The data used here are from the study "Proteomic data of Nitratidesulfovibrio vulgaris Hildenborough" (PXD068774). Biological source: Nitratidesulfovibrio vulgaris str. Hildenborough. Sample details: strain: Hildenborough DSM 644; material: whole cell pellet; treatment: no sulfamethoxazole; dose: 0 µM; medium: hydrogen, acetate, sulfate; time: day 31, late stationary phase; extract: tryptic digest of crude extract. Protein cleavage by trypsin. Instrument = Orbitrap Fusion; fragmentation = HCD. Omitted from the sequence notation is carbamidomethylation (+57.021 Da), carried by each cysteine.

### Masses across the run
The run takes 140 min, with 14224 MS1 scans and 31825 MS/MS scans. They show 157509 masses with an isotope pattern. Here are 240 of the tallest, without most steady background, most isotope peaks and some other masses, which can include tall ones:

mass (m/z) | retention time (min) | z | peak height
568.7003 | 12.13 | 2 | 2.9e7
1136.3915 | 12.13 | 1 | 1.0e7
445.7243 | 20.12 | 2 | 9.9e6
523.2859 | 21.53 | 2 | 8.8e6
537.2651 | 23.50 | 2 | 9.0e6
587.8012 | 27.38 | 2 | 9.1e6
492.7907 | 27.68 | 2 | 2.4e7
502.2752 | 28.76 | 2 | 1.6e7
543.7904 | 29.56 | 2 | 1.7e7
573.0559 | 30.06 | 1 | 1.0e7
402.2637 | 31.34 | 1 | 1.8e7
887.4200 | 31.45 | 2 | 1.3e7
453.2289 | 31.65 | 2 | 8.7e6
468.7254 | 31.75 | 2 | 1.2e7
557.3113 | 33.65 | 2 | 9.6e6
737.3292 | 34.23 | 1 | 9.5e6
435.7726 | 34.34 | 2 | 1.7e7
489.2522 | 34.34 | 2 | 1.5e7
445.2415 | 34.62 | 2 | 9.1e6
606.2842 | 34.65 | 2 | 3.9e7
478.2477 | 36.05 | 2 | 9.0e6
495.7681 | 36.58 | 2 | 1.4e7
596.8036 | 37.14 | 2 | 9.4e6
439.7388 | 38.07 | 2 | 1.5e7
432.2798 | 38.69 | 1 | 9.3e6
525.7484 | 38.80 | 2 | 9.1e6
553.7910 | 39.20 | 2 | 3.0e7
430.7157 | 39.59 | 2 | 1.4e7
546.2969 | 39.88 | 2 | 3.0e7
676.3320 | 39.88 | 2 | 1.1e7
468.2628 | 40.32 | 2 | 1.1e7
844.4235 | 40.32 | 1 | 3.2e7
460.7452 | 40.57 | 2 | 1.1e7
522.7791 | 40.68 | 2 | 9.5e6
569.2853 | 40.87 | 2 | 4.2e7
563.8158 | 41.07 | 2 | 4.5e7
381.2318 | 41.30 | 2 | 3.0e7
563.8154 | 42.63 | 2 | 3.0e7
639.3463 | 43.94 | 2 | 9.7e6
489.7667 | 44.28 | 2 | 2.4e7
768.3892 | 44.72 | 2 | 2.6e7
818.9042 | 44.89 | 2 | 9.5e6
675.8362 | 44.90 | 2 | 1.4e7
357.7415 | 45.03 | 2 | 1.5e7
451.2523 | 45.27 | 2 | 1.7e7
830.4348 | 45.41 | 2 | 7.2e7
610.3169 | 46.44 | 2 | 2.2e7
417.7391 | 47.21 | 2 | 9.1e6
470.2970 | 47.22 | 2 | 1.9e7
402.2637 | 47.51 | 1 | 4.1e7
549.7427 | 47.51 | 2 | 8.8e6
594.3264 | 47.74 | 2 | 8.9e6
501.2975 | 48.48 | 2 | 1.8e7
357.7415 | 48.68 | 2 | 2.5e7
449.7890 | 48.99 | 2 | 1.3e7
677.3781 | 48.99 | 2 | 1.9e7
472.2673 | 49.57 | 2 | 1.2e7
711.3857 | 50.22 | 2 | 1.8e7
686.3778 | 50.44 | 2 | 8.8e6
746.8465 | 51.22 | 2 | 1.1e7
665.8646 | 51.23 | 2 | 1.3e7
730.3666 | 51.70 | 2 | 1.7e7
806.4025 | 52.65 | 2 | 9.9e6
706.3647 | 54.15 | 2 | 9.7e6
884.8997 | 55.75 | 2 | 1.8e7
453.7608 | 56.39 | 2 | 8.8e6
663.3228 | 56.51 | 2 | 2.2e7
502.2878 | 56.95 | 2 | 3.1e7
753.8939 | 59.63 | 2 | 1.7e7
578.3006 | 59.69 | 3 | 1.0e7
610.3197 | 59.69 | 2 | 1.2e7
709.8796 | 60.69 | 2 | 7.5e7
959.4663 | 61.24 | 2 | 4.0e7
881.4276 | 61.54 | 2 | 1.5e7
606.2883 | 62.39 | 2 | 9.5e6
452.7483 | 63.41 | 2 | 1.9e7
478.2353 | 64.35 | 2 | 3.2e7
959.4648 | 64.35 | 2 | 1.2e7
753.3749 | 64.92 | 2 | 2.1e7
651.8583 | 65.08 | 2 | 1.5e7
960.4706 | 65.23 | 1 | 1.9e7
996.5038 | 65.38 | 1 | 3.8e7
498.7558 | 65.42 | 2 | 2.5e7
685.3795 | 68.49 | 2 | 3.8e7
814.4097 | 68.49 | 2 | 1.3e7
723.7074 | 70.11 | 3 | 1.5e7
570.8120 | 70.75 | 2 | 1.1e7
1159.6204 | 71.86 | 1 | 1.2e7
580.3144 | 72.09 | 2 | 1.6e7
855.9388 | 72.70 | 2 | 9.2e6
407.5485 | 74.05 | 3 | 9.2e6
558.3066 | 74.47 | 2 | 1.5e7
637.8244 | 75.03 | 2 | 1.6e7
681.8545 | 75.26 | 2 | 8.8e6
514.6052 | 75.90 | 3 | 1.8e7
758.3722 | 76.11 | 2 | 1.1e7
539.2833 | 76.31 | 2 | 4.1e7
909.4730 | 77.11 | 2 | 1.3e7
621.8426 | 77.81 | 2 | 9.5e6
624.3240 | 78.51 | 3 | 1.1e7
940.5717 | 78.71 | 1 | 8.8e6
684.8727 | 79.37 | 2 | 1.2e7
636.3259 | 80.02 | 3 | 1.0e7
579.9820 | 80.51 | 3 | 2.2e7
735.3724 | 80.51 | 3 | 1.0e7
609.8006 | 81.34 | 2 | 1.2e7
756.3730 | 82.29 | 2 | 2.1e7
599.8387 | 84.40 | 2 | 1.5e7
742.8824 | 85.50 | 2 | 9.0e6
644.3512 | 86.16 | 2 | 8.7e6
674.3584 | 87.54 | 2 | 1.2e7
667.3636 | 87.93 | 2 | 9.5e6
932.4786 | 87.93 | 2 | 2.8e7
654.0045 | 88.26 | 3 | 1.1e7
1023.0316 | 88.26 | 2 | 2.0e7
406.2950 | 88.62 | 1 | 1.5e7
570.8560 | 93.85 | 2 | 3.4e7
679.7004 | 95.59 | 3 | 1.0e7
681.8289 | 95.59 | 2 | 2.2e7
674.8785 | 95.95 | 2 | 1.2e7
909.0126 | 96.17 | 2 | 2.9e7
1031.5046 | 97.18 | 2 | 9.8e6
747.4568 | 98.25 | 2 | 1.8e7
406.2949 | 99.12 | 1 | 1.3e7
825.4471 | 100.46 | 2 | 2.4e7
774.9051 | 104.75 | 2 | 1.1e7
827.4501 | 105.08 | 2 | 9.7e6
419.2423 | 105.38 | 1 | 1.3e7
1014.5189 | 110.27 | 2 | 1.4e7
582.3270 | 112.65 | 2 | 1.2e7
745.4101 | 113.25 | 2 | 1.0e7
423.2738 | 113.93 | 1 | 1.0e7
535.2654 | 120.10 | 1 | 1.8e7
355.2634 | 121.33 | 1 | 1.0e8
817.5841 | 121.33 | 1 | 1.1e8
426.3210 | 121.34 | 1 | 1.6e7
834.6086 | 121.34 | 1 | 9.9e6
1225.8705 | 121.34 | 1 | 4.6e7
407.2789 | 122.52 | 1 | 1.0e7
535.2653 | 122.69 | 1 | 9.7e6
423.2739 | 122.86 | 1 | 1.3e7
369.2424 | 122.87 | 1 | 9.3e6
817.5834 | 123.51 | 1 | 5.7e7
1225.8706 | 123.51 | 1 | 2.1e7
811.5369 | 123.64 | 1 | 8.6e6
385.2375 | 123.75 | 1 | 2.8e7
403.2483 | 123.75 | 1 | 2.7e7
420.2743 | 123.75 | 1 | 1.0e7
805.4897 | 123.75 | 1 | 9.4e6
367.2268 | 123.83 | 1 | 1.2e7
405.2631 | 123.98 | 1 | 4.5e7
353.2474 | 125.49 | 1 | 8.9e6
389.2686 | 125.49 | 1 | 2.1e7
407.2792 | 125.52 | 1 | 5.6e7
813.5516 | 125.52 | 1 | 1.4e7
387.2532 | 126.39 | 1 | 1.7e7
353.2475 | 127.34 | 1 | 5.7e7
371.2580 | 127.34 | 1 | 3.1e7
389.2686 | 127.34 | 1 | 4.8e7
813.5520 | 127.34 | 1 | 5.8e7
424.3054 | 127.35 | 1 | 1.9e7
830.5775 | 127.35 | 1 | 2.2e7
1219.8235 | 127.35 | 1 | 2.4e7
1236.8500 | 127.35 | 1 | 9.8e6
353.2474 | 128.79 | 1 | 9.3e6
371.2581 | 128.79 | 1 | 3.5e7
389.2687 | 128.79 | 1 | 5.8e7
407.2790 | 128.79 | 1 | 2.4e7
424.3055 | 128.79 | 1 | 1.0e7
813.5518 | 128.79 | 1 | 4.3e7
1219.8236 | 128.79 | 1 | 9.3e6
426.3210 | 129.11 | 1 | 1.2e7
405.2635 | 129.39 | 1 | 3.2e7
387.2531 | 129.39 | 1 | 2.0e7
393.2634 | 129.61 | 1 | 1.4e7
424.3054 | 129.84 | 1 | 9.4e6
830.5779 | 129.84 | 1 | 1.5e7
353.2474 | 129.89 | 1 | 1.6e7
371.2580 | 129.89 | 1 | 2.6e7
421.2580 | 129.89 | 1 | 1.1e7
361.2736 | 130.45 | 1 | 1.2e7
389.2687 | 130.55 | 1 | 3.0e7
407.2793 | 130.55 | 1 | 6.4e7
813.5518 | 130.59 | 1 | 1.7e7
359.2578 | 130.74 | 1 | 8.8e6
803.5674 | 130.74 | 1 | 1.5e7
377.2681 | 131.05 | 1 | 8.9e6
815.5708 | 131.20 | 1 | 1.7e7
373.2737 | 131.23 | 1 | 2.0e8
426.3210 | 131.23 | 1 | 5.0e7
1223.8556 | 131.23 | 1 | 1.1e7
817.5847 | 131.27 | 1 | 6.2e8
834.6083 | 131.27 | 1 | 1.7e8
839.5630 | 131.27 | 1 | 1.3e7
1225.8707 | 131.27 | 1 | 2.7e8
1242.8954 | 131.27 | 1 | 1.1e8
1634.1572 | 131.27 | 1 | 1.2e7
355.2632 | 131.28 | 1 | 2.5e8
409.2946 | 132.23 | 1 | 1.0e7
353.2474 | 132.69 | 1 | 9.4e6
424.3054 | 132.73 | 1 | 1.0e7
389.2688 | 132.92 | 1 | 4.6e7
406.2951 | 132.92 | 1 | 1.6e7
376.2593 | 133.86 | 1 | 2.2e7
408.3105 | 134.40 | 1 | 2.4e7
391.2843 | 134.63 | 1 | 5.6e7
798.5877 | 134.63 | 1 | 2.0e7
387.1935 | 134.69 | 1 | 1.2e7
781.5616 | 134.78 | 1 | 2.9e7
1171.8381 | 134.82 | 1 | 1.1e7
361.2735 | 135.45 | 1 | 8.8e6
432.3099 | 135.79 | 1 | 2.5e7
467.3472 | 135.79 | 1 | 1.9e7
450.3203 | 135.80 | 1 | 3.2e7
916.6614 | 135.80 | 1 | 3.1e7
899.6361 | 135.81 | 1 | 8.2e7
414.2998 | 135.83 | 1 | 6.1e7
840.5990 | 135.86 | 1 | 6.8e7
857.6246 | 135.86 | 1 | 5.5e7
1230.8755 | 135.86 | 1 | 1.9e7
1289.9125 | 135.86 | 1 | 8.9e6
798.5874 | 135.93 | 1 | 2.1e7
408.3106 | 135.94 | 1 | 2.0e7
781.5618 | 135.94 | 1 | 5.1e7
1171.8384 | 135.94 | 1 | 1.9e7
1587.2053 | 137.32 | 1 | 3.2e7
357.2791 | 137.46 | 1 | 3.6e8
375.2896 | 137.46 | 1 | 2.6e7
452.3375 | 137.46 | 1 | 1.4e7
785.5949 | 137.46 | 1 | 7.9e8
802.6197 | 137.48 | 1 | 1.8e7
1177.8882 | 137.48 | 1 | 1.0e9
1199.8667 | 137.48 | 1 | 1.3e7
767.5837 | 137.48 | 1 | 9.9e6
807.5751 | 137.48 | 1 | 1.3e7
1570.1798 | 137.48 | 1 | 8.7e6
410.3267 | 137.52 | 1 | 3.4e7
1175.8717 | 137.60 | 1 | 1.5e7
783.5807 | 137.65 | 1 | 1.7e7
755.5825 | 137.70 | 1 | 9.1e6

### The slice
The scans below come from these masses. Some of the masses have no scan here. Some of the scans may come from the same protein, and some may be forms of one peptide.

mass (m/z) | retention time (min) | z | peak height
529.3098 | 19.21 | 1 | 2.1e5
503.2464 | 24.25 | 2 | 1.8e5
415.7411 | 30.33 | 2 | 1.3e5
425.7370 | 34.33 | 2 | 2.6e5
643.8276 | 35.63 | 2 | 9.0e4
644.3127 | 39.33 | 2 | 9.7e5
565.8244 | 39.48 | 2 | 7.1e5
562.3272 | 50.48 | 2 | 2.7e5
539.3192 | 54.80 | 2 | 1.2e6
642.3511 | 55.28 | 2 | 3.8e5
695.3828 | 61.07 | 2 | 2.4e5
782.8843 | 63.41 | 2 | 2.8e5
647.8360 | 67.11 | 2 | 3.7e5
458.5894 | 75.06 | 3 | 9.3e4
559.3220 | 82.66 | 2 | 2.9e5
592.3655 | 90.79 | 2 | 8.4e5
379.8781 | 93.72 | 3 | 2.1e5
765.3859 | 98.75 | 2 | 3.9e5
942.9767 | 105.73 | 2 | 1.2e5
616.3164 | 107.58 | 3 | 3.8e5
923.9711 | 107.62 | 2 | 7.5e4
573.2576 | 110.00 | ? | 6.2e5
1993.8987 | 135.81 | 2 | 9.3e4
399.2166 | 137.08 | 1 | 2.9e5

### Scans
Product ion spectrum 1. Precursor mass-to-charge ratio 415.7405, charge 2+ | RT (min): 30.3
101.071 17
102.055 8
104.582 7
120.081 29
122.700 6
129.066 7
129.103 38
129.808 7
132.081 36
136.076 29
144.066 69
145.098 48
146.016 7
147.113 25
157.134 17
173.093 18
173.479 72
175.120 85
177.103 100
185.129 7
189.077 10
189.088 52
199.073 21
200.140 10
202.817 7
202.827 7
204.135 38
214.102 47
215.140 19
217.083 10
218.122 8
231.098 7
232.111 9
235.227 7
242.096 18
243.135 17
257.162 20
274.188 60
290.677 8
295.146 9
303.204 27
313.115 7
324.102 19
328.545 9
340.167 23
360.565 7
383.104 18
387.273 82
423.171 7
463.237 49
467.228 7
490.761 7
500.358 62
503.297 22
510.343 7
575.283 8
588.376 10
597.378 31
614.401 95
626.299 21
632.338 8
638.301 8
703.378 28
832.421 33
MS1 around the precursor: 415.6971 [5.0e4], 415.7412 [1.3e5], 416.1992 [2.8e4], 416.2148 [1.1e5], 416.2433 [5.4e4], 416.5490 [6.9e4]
Sequences that fit:
1. DTNLLVR, probability 0.98
From: TPR domain protein/response regulator receiver domain protein (DVU_2937, Q727B8)
Assigned peaks: 614.401 -> y5, 175.120 -> y1, 387.273 -> y3, 500.358 -> y4, 274.188 -> y2, 189.088 -> a2, 597.378 -> y5-NH3, 199.073 -> b2-H2O, 257.162 -> y2-NH3, 217.083 -> b2, 313.115 -> b3-H2O

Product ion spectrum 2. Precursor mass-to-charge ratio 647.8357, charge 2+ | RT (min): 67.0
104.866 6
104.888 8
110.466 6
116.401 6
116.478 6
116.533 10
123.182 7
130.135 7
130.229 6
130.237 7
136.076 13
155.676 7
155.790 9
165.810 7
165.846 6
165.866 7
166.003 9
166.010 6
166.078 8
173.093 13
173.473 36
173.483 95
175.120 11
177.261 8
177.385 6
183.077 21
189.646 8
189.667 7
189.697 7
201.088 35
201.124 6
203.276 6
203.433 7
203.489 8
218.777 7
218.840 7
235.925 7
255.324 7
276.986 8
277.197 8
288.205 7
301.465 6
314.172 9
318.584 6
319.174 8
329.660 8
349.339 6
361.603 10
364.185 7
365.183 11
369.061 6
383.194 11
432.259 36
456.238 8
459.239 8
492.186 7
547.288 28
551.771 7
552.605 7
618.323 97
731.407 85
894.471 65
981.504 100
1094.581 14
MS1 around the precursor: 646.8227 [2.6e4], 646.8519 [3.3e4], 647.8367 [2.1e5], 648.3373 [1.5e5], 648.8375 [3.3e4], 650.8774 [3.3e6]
Sequences that fit:
1. EALSYIADISGR, probability 0.99
From: TPR domain protein/response regulator receiver domain protein (DVU_2937, Q727B8)
Assigned peaks: 981.504 -> y9, 618.323 -> y6, 731.407 -> y7, 894.471 -> y8, 432.259 -> y4, 201.088 -> b2, 547.288 -> y5, 183.077 -> b2-H2O, 1094.581 -> y10, 173.093 -> a2, 136.076 -> immonium Y, 383.194 -> b4-H2O, 175.120 -> y1, 314.172 -> b3, 319.174 -> y3, 364.185 -> internal-LSY, 201.124 -> internal-LS

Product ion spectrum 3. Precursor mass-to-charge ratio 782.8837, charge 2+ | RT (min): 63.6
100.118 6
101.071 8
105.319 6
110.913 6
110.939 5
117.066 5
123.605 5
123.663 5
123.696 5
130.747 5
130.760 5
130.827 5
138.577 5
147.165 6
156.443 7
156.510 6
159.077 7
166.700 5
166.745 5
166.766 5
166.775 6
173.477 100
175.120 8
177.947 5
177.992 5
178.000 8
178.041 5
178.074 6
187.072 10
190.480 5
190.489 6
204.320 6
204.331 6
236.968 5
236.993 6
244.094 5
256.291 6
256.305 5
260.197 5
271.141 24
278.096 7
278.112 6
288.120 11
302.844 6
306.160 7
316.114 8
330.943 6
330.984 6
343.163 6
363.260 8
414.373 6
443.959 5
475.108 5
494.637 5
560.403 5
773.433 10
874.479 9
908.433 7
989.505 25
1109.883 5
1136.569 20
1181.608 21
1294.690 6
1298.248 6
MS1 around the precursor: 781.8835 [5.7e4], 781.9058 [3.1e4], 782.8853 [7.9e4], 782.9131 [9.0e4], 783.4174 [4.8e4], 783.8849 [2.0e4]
Sequences that fit:
1. ADELFDTAVQQATR, probability 0.99
From: TPR domain protein/response regulator receiver domain protein (DVU_2937, Q727B8)
Assigned peaks: 989.505 -> y9, 1136.569 -> y10, 288.120 -> a3, 773.433 -> y7, 187.072 -> b2, 874.479 -> y8, 316.114 -> b3, 101.071 -> immonium Q, 175.120 -> y1, 159.077 -> a2

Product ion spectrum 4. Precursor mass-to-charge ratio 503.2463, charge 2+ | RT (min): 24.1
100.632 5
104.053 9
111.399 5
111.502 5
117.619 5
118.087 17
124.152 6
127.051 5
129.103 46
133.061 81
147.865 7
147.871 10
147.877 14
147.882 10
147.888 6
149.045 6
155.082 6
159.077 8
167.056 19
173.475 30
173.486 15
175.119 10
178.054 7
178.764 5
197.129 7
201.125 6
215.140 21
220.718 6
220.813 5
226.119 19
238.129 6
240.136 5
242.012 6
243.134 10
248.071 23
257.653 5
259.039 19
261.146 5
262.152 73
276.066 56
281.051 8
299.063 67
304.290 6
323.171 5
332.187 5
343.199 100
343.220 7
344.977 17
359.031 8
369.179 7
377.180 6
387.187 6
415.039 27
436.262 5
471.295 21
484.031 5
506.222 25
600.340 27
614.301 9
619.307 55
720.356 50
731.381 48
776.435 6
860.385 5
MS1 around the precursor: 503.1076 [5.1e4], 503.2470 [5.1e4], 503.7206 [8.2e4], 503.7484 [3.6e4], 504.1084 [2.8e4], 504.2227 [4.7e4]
Sequences that fit:
1. GDLTLEDSR, probability 0.99
From: Alcohol dehydrogenase, iron-containing (DVU_2201, Q729Z6)
Assigned peaks: 262.152 -> y2, 619.307 -> y5, 720.356 -> y6, 506.222 -> y4, 175.119 -> y1, 369.179 -> b4-H2O, 377.180 -> y3, 387.187 -> b4

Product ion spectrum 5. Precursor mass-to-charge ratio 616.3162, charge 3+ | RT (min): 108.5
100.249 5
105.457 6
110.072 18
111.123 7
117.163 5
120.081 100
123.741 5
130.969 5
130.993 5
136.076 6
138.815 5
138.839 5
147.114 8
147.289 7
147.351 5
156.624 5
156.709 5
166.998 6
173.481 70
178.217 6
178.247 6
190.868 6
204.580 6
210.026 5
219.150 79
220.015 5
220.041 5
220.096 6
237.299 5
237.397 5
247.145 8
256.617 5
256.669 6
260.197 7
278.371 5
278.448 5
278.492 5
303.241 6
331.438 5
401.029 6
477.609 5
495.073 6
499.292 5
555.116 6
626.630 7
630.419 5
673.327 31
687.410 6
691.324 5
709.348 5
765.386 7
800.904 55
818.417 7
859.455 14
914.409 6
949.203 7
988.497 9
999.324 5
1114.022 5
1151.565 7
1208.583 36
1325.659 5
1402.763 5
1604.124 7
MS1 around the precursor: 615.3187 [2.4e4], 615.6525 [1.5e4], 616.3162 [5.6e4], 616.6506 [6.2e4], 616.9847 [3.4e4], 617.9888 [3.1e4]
Sequences that fit:
1. FVALAHGYEGDEQGLLK, probability 0.99
From: Alcohol dehydrogenase, iron-containing (DVU_2201, Q729Z6)
Assigned peaks: 120.081 -> immonium F, 219.150 -> a2, 800.904 -> y15++, 1208.583 -> y11, 673.327 -> y12++, 110.072 -> immonium H, 859.455 -> b8, 988.497 -> b9, 147.114 -> y1, 247.145 -> b2, 260.197 -> y2, 765.386 -> y14++, 1151.565 -> y10, 687.410 -> y6, 136.076 -> immonium Y

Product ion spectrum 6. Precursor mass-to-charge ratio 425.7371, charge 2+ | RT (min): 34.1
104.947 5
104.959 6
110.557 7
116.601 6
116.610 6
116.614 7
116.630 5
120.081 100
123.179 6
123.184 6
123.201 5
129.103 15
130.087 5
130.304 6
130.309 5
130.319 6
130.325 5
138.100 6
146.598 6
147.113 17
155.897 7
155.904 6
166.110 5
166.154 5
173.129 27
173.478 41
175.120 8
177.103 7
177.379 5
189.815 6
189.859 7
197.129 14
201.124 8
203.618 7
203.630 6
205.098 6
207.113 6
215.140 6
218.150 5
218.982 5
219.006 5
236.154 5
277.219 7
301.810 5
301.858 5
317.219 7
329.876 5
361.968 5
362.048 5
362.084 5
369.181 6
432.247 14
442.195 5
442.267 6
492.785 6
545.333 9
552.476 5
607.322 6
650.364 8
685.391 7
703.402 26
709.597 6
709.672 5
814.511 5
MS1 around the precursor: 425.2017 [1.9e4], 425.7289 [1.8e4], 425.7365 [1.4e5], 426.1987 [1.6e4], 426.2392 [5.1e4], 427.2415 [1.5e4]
Sequences that fit:
1. FGTIDAVK, probability 0.99
From: Alcohol dehydrogenase, iron-containing (DVU_2201, Q729Z6)
Assigned peaks: 120.081 -> immonium F, 703.402 -> y7, 147.113 -> y1, 129.103 -> y1-H2O, 432.247 -> y4, 545.333 -> y5, 177.103 -> a2, 317.219 -> y3, 685.391 -> y7-H2O, 205.098 -> b2, 130.087 -> y1-NH3

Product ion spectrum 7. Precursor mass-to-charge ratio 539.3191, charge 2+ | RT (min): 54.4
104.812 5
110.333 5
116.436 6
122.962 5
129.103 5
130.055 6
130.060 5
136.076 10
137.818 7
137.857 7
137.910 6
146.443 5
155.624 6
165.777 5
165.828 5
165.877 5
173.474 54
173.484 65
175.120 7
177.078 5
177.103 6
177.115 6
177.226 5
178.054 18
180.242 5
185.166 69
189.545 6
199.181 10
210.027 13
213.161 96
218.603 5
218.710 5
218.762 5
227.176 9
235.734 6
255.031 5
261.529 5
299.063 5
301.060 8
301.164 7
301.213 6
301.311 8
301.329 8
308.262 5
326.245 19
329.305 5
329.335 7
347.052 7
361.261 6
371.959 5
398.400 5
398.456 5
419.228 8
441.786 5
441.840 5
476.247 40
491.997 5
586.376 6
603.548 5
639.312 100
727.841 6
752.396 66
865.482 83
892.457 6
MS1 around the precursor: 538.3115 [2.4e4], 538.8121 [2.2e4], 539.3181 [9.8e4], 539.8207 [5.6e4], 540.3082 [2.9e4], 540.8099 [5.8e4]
Sequences that fit:
1. VLILYGGGSAK, probability 0.99
From: Alcohol dehydrogenase, iron-containing (DVU_2201, Q729Z6)
Assigned peaks: 639.312 -> y7, 213.161 -> b2, 865.482 -> y9, 185.166 -> a2, 752.396 -> y8, 476.247 -> y6, 326.245 -> b3, 199.181 -> internal-LI-CO, 136.076 -> immonium Y, 227.176 -> internal-LI, 419.228 -> y5, 129.103 -> y1-H2O

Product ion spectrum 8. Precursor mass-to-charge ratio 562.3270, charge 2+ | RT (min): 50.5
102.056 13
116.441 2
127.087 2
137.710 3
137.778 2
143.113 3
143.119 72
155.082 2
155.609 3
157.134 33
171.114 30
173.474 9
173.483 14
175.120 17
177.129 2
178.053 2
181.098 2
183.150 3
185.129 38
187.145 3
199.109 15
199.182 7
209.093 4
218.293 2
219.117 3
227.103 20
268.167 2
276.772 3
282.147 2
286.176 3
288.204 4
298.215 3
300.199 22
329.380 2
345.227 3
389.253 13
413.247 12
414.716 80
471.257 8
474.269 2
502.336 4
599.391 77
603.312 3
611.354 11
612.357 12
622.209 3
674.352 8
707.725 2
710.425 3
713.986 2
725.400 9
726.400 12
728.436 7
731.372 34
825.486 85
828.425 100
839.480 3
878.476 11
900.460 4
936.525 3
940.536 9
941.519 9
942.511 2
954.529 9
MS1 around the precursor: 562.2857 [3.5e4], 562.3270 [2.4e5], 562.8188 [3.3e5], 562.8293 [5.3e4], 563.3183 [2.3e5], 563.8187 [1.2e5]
Sequences that fit:
1. ALTINPELPR, probability 0.45
From: TPR domain protein/response regulator receiver domain protein (DVU_2937, Q727B8), if the peptide is right
Assigned peaks: 185.129 -> b2, 157.134 -> a2, 175.120 -> y1, 102.056 -> immonium E, 611.354 -> y5, 725.400 -> y6, 286.176 -> b3, 268.167 -> b3-H2O
Probably co-isolated: GIEPEPLTLR, charge 2, m/z 562.82; its peaks: 171.114 -> b2, 288.204 -> y2, 389.253 -> y3, 502.336 -> y4, 599.391 -> y5, 728.436 -> y6, 825.486 -> y7, 954.529 -> y8

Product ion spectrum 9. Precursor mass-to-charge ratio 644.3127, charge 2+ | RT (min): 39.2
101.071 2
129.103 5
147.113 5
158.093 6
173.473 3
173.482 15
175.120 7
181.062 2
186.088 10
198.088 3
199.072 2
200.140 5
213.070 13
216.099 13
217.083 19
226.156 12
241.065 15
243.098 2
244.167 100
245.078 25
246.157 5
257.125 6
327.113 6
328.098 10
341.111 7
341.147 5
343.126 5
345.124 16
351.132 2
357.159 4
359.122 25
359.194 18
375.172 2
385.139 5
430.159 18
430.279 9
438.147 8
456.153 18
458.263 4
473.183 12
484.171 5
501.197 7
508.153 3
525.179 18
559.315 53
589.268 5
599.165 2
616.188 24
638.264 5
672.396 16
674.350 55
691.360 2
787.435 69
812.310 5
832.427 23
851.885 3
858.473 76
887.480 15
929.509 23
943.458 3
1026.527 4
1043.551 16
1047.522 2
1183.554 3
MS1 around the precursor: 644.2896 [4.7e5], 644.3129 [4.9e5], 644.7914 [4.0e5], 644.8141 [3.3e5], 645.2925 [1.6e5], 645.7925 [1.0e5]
Sequences that fit:
1. DENAAIDEAIAR, probability 0.99
From: Alcohol dehydrogenase, iron-containing (DVU_2201, Q729Z6)
Assigned peaks: 858.473 -> y8, 787.435 -> y7, 674.350 -> y6, 245.078 -> b2, 359.122 -> b3, 929.509 -> y9, 217.083 -> a2, 430.159 -> b4, 1043.551 -> y10, 186.088 -> internal-NA, 430.279 -> y4, 501.197 -> b5, 175.120 -> y1, 341.111 -> b3-H2O, 158.093 -> y1-NH3, 257.125 -> internal-NAA, 246.157 -> y2, 484.171 -> b5-NH3, 1026.527 -> y10-NH3

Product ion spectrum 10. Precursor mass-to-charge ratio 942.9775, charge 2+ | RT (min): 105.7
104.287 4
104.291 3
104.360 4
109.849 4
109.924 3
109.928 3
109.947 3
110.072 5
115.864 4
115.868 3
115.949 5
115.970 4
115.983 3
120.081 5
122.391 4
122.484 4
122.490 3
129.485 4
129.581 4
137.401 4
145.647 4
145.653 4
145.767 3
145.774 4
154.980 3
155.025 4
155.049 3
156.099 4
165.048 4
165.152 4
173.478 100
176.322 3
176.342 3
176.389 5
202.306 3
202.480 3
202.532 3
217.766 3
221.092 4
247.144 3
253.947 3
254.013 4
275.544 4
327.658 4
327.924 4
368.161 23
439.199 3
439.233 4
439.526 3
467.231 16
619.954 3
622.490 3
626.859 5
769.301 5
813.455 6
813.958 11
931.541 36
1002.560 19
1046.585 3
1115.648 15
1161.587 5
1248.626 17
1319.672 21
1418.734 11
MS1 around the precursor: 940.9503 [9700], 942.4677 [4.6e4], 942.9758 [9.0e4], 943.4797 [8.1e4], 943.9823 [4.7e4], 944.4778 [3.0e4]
Sequences that fit:
1. GYFVVASDDPQFASLLR, probability 0.90
From: TPR domain protein/response regulator receiver domain protein (DVU_2937, Q727B8)
Assigned peaks: 931.541 -> y8, 368.161 -> b3, 1319.672 -> y12, 1248.626 -> y11, 467.231 -> b4, 1418.734 -> y13, 120.081 -> immonium F, 1161.587 -> y10, 439.233 -> a4, 221.092 -> b2

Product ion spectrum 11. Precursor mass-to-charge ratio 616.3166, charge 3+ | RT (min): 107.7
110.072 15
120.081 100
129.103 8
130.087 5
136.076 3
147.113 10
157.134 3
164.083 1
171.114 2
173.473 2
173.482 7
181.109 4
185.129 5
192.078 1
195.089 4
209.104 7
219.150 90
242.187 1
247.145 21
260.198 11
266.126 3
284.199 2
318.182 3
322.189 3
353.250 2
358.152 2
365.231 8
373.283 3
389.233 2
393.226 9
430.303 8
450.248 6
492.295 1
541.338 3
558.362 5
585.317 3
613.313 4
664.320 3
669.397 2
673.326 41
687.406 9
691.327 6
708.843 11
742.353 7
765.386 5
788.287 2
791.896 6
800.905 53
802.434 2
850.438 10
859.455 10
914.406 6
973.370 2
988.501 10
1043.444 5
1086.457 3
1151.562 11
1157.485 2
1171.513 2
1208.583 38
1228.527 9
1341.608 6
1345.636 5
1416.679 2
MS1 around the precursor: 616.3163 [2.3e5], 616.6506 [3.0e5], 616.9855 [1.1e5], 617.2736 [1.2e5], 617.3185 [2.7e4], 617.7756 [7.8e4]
Same precursor as scan 5. The peaks in common include scan 5's y1, y2, y6, y10, y11, y12++, y14++ and y15++.
Sequences that fit:
1. FVALAHGYEGDEQGLLK, probability 0.99
From: Alcohol dehydrogenase, iron-containing (DVU_2201, Q729Z6)
Assigned peaks: 120.081 -> immonium F, 219.150 -> a2, 800.905 -> y15++, 673.326 -> y12++, 1208.583 -> y11, 247.145 -> b2, 110.072 -> immonium H, 260.198 -> y2, 1151.562 -> y10, 708.843 -> y13++, 859.455 -> b8, 988.501 -> b9, 850.438 -> y16++, 147.113 -> y1, 393.226 -> internal-ALAH, 687.406 -> y6, 129.103 -> y1-H2O, 430.303 -> y4, 209.104 -> internal-AH, 791.896 -> y15-H2O++, 130.087 -> y1-NH3, 765.386 -> y14++, 1345.636 -> y12, 185.129 -> internal-AL, 558.362 -> y5, 195.089 -> internal-HG, 181.109 -> internal-AH-CO, 157.134 -> internal-AL-CO, 664.320 -> y12-H2O++, 322.189 -> internal-LAH, 266.126 -> internal-AHG, 136.076 -> immonium Y, 318.182 -> b3, 373.283 -> y3, 541.338 -> y5-NH3, 171.114 -> internal-VA, 1416.679 -> y13, 358.152 -> internal-HGY, 802.434 -> y7, 669.397 -> y6-H2O, 284.199 -> internal-VAL, 242.187 -> y2-H2O

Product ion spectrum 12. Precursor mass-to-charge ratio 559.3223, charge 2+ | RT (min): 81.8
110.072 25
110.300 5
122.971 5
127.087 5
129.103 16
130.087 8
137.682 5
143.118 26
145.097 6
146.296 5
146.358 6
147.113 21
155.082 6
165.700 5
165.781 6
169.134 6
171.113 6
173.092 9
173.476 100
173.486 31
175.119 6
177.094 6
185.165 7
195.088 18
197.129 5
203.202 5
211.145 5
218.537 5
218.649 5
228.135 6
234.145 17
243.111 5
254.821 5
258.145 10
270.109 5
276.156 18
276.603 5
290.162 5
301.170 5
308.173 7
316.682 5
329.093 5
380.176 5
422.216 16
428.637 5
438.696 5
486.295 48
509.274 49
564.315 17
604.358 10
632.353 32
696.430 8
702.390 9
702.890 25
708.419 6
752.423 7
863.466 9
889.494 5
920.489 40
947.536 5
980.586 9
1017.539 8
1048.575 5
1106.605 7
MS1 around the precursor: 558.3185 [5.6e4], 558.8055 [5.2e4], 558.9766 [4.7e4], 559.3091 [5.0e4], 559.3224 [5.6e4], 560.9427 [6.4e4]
Sequences that fit:
1. HGLNPIPIEK, probability 0.99
From: Alcohol dehydrogenase, iron-containing (DVU_2201, Q729Z6)
Assigned peaks: 486.295 -> y4, 632.353 -> b6, 110.072 -> immonium H, 147.113 -> y1, 276.156 -> y2, 195.088 -> b2, 422.216 -> b4, 129.103 -> y1-H2O, 604.358 -> a6, 258.145 -> y2-H2O, 980.586 -> y9, 130.087 -> y1-NH3, 696.430 -> y6, 308.173 -> b3, 316.682 -> b6++, 290.162 -> b3-H2O

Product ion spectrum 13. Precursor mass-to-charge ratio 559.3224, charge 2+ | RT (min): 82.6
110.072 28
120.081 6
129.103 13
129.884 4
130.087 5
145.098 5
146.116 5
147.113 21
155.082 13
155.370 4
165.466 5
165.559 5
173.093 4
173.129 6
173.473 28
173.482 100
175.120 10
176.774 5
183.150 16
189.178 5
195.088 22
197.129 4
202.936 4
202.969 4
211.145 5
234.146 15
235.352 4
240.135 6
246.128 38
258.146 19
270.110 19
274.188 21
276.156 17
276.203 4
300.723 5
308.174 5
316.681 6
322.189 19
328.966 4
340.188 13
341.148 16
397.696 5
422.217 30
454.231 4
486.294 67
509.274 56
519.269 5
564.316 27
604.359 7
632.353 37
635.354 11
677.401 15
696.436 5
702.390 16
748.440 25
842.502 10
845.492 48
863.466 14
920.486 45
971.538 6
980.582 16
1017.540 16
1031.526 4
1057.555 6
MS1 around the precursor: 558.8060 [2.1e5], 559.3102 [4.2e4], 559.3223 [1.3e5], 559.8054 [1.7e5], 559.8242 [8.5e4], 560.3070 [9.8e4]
The same precursor as scan 12. Shared peaks include scan 12's b4, b6, b6++, y1, y2, y4, y6 and y9.
Sequences that fit:
1. HGLNPIPIEK, probability 0.99
From: Alcohol dehydrogenase, iron-containing (DVU_2201, Q729Z6)
Assigned peaks: 486.294 -> y4, 632.353 -> b6, 422.217 -> b4, 110.072 -> immonium H, 195.088 -> b2, 147.113 -> y1, 258.146 -> y2-H2O, 276.156 -> y2, 980.582 -> y9, 129.103 -> y1-H2O, 340.188 -> internal-PIE, 604.359 -> a6, 316.681 -> b6++, 971.538 -> b9, 308.174 -> b3, 130.087 -> y1-NH3, 696.436 -> y6, 519.269 -> b5
Probably co-isolated: VPGDALLEFR, charge 2, m/z 558.81; its peaks: 175.120 -> y1, 197.129 -> b2, 322.189 -> y2, 564.316 -> y4, 677.401 -> y5, 748.440 -> y6, 863.466 -> y7, 920.486 -> y8, 1017.540 -> y9

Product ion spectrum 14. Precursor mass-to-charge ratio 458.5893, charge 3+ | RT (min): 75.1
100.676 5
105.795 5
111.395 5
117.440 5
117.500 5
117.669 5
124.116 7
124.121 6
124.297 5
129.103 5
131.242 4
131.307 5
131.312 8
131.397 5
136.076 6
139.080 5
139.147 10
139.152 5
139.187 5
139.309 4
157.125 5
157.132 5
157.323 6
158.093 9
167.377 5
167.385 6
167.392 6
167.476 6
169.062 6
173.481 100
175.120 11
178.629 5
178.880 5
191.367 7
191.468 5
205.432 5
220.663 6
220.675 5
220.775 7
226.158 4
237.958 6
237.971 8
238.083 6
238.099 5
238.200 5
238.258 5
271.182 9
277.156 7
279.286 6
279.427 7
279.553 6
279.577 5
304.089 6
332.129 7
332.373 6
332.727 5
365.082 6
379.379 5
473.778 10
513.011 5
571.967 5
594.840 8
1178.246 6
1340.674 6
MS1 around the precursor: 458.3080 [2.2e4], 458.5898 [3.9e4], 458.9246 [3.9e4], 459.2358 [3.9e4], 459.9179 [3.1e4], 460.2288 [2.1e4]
Sequences that fit:
1. NAELYLEPLRR, probability 0.90
From: TPR domain protein/response regulator receiver domain protein (DVU_2937, Q727B8)
Assigned peaks: 175.120 -> y1, 473.778 -> y7++, 158.093 -> a2, 271.182 -> y4++, 594.840 -> y9++, 136.076 -> immonium Y, 169.062 -> b2-NH3

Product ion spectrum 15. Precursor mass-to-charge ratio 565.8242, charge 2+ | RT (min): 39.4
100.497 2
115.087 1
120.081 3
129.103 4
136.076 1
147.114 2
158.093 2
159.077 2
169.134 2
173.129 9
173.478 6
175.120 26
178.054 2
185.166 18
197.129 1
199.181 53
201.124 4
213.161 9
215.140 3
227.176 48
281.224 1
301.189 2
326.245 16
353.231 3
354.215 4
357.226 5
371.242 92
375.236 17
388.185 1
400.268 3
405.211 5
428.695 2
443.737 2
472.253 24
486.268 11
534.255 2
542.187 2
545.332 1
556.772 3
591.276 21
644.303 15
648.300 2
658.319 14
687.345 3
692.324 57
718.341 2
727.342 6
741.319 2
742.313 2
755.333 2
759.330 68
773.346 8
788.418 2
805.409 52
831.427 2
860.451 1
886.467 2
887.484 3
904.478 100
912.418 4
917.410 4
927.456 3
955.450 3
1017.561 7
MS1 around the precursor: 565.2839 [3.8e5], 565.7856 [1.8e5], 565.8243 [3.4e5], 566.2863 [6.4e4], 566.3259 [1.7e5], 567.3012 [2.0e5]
Sequences that fit:
1. IIVITGETER, probability 0.99
From: TPR domain protein/response regulator receiver domain protein (DVU_2937, Q727B8)
Assigned peaks: 904.478 -> y8, 692.324 -> y6, 199.181 -> a2, 805.409 -> y7, 227.176 -> b2, 175.120 -> y1, 591.276 -> y5, 185.166 -> internal-IV-CO, 326.245 -> b3, 213.161 -> internal-IV, 1017.561 -> y9, 405.211 -> y3, 215.140 -> internal-IT, 158.093 -> y1-NH3, 443.737 -> y8-H2O++, 534.255 -> y4, 886.467 -> y8-H2O, 159.077 -> internal-TG, 388.185 -> y3-NH3, 197.129 -> internal-IT-H2O

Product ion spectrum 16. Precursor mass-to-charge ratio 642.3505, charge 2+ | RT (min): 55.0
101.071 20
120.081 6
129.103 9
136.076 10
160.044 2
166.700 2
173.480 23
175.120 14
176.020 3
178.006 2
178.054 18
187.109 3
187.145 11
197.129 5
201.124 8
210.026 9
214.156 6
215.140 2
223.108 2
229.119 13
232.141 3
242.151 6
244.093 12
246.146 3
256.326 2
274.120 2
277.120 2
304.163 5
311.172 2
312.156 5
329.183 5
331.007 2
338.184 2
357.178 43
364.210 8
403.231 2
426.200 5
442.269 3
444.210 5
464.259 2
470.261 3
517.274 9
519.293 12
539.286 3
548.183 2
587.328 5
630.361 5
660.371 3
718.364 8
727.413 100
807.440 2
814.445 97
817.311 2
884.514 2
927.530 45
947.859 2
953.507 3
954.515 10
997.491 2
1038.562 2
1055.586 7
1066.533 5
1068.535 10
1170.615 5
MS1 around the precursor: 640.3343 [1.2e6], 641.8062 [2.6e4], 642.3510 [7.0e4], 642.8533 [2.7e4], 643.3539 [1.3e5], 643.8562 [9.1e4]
Sequences that fit:
1. LDQLSPLNVER, probability 0.99
From: TPR domain protein/response regulator receiver domain protein (DVU_2937, Q727B8)
Assigned peaks: 727.413 -> y6, 814.445 -> y7, 927.530 -> y8, 357.178 -> b3, 101.071 -> immonium Q, 175.120 -> y1, 229.119 -> b2, 519.293 -> y9-H2O++, 244.093 -> internal-DQ, 517.274 -> y4, 201.124 -> a2, 364.210 -> y6++, 1055.586 -> y9, 214.156 -> internal-QL-CO, 242.151 -> internal-QL, 1170.615 -> y10, 304.163 -> y2, 329.183 -> a3, 630.361 -> y5, 444.210 -> internal-DQLS, 442.269 -> a4, 539.286 -> b5-H2O, 470.261 -> b4, 403.231 -> y3, 1038.562 -> y9-NH3

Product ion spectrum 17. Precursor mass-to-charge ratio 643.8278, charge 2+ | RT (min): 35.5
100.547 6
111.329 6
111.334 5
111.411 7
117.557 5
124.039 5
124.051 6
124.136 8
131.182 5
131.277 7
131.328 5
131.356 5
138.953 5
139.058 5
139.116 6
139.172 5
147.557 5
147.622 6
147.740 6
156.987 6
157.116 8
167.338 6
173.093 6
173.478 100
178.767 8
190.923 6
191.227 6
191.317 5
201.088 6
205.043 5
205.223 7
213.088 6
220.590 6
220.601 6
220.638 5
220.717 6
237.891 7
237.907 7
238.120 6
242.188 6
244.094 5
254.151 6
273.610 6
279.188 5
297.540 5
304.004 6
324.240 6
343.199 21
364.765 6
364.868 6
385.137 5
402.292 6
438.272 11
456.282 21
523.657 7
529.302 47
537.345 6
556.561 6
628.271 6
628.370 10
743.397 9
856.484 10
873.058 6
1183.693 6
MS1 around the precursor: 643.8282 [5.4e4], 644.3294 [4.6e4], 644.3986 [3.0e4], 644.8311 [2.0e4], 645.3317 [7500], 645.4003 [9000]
Sequences that fit:
1. ETAELDVPEGVK, probability 0.90
From: Sulfate permease family protein (DVU_0279, Q72FD5)
Assigned peaks: 529.302 -> y5, 628.370 -> y6, 856.484 -> y8, 743.397 -> y7, 213.088 -> b2-H2O

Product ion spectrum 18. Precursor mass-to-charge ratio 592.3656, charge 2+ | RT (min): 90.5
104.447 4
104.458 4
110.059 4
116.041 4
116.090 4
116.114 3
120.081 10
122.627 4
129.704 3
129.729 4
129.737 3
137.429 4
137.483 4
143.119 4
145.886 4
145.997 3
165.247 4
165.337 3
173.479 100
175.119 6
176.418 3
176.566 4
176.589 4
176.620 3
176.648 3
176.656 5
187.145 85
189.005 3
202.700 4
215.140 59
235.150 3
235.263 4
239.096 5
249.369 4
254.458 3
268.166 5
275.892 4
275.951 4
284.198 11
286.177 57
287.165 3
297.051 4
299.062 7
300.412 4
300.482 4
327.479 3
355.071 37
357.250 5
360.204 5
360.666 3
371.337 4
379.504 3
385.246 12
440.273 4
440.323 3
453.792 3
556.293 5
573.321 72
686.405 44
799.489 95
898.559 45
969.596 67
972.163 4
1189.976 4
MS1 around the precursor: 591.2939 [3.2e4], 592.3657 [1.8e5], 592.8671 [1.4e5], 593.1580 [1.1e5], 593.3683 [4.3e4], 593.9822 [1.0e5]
Sequences that fit:
1. TLAVILPAVMR, probability 0.99
From: Alcohol dehydrogenase, iron-containing (DVU_2201, Q729Z6)
Assigned peaks: 799.489 -> y7, 187.145 -> a2, 573.321 -> y5, 969.596 -> y9, 215.140 -> b2, 286.177 -> b3, 898.559 -> y8, 686.405 -> y6, 385.246 -> b4, 284.198 -> internal-LAV, 175.119 -> y1, 357.250 -> a4, 268.166 -> b3-H2O, 556.293 -> y5-NH3, 287.165 -> y5++

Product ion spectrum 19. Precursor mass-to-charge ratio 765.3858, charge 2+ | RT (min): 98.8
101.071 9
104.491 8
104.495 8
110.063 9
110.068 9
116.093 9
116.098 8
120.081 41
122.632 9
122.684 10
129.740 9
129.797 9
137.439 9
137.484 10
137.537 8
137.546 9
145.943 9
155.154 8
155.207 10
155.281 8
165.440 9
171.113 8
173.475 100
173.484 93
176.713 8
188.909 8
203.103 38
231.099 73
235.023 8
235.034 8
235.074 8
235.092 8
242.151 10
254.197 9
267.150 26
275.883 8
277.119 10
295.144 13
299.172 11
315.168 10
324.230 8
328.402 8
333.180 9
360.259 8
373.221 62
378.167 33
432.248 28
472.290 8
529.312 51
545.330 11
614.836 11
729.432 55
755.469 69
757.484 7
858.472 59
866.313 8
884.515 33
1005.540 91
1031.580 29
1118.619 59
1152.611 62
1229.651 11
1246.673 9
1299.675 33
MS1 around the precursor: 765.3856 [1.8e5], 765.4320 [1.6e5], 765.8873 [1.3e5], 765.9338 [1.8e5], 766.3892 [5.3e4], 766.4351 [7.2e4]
Sequences that fit:
1. TEFFFESLGVPTR, probability 0.99
From: Alcohol dehydrogenase, iron-containing (DVU_2201, Q729Z6)
Assigned peaks: 1005.540 -> y9, 231.099 -> b2, 373.221 -> y3, 1152.611 -> y10, 858.472 -> y8, 729.432 -> y7, 529.312 -> y5, 120.081 -> immonium F, 203.103 -> a2, 378.167 -> b3, 1299.675 -> y11, 267.150 -> internal-FF-CO, 295.144 -> internal-FF, 277.119 -> internal-EF, 472.290 -> y4
Probably co-isolated: LGIQSFEPLLVEGK, charge 2, m/z 765.43; its peaks: 171.113 -> b2, 333.180 -> y3, 432.248 -> y4, 545.330 -> y5, 755.469 -> y7, 884.515 -> y8, 1031.580 -> y9, 1118.619 -> y10, 1246.673 -> y11

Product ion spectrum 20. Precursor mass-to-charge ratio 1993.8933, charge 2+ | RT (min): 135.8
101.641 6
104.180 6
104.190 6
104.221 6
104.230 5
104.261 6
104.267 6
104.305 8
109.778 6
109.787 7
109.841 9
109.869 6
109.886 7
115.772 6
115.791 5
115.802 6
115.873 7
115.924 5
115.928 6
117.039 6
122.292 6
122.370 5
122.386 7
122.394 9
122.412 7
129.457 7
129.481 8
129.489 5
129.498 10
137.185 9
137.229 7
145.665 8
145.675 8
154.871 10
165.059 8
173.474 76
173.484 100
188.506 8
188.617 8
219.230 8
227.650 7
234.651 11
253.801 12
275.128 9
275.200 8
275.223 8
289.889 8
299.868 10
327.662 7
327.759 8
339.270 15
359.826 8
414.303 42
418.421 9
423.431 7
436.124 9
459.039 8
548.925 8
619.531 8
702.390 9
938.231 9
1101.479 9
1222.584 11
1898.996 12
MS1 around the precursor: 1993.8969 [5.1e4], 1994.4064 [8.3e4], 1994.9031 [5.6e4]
Sequences that fit: not identified

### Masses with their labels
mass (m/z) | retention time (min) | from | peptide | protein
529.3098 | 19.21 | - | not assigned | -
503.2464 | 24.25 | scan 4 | GDLTLEDSR | Alcohol dehydrogenase, iron-containing (Q729Z6)
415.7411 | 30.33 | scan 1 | DTNLLVR | TPR domain protein/response regulator receiver domain protein (Q727B8)
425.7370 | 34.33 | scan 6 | FGTIDAVK | Alcohol dehydrogenase, iron-containing (Q729Z6)
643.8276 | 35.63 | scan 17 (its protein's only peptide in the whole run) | ETAELDVPEGVK | Sulfate permease family protein (Q72FD5) (rests on one peptide)
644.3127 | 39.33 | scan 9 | DENAAIDEAIAR | Alcohol dehydrogenase, iron-containing (Q729Z6)
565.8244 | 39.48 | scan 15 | IIVITGETER | TPR domain protein/response regulator receiver domain protein (Q727B8)
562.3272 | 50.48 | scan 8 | ALTINPELPR (only a guess) | TPR domain protein/response regulator receiver domain protein (Q727B8), if the peptide is right
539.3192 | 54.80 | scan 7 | VLILYGGGSAK | Alcohol dehydrogenase, iron-containing (Q729Z6)
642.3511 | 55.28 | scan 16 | LDQLSPLNVER | TPR domain protein/response regulator receiver domain protein (Q727B8)
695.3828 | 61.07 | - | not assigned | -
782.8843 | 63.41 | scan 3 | ADELFDTAVQQATR | TPR domain protein/response regulator receiver domain protein (Q727B8)
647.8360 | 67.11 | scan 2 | EALSYIADISGR | TPR domain protein/response regulator receiver domain protein (Q727B8)
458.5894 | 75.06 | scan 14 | NAELYLEPLRR | TPR domain protein/response regulator receiver domain protein (Q727B8)
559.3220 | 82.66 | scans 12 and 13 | HGLNPIPIEK | Alcohol dehydrogenase, iron-containing (Q729Z6)
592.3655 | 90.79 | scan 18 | TLAVILPAVMR | Alcohol dehydrogenase, iron-containing (Q729Z6)
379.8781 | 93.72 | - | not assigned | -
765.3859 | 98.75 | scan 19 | TEFFFESLGVPTR | Alcohol dehydrogenase, iron-containing (Q729Z6)
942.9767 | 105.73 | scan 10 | GYFVVASDDPQFASLLR | TPR domain protein/response regulator receiver domain protein (Q727B8)
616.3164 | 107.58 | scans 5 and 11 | FVALAHGYEGDEQGLLK | Alcohol dehydrogenase, iron-containing (Q729Z6)
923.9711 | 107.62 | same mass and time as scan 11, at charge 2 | FVALAHGYEGDEQGLLK | Alcohol dehydrogenase, iron-containing (Q729Z6)
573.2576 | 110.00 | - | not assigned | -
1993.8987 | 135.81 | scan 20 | not assigned | -
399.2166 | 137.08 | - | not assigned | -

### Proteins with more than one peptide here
- Scans 1, 2, 3, 10, 14, 15 and 16: 7 peptides of TPR domain protein/response regulator receiver domain protein (DVU_2937, Q727B8). These scans cover residues 27-43, 92-98, 109-118, 219-229, 250-260 and 277-302 of its 451 residues. Scan 8 may belong here too.
- Scans 4, 5, 6, 7, 9, 11, 12, 13, 18 and 19: 8 peptides of Alcohol dehydrogenase, iron-containing (DVU_2201, Q729Z6). These scans cover residues 32-42, 44-51, 103-129, 282-292, 316-340 and 370-378 of its 385 residues.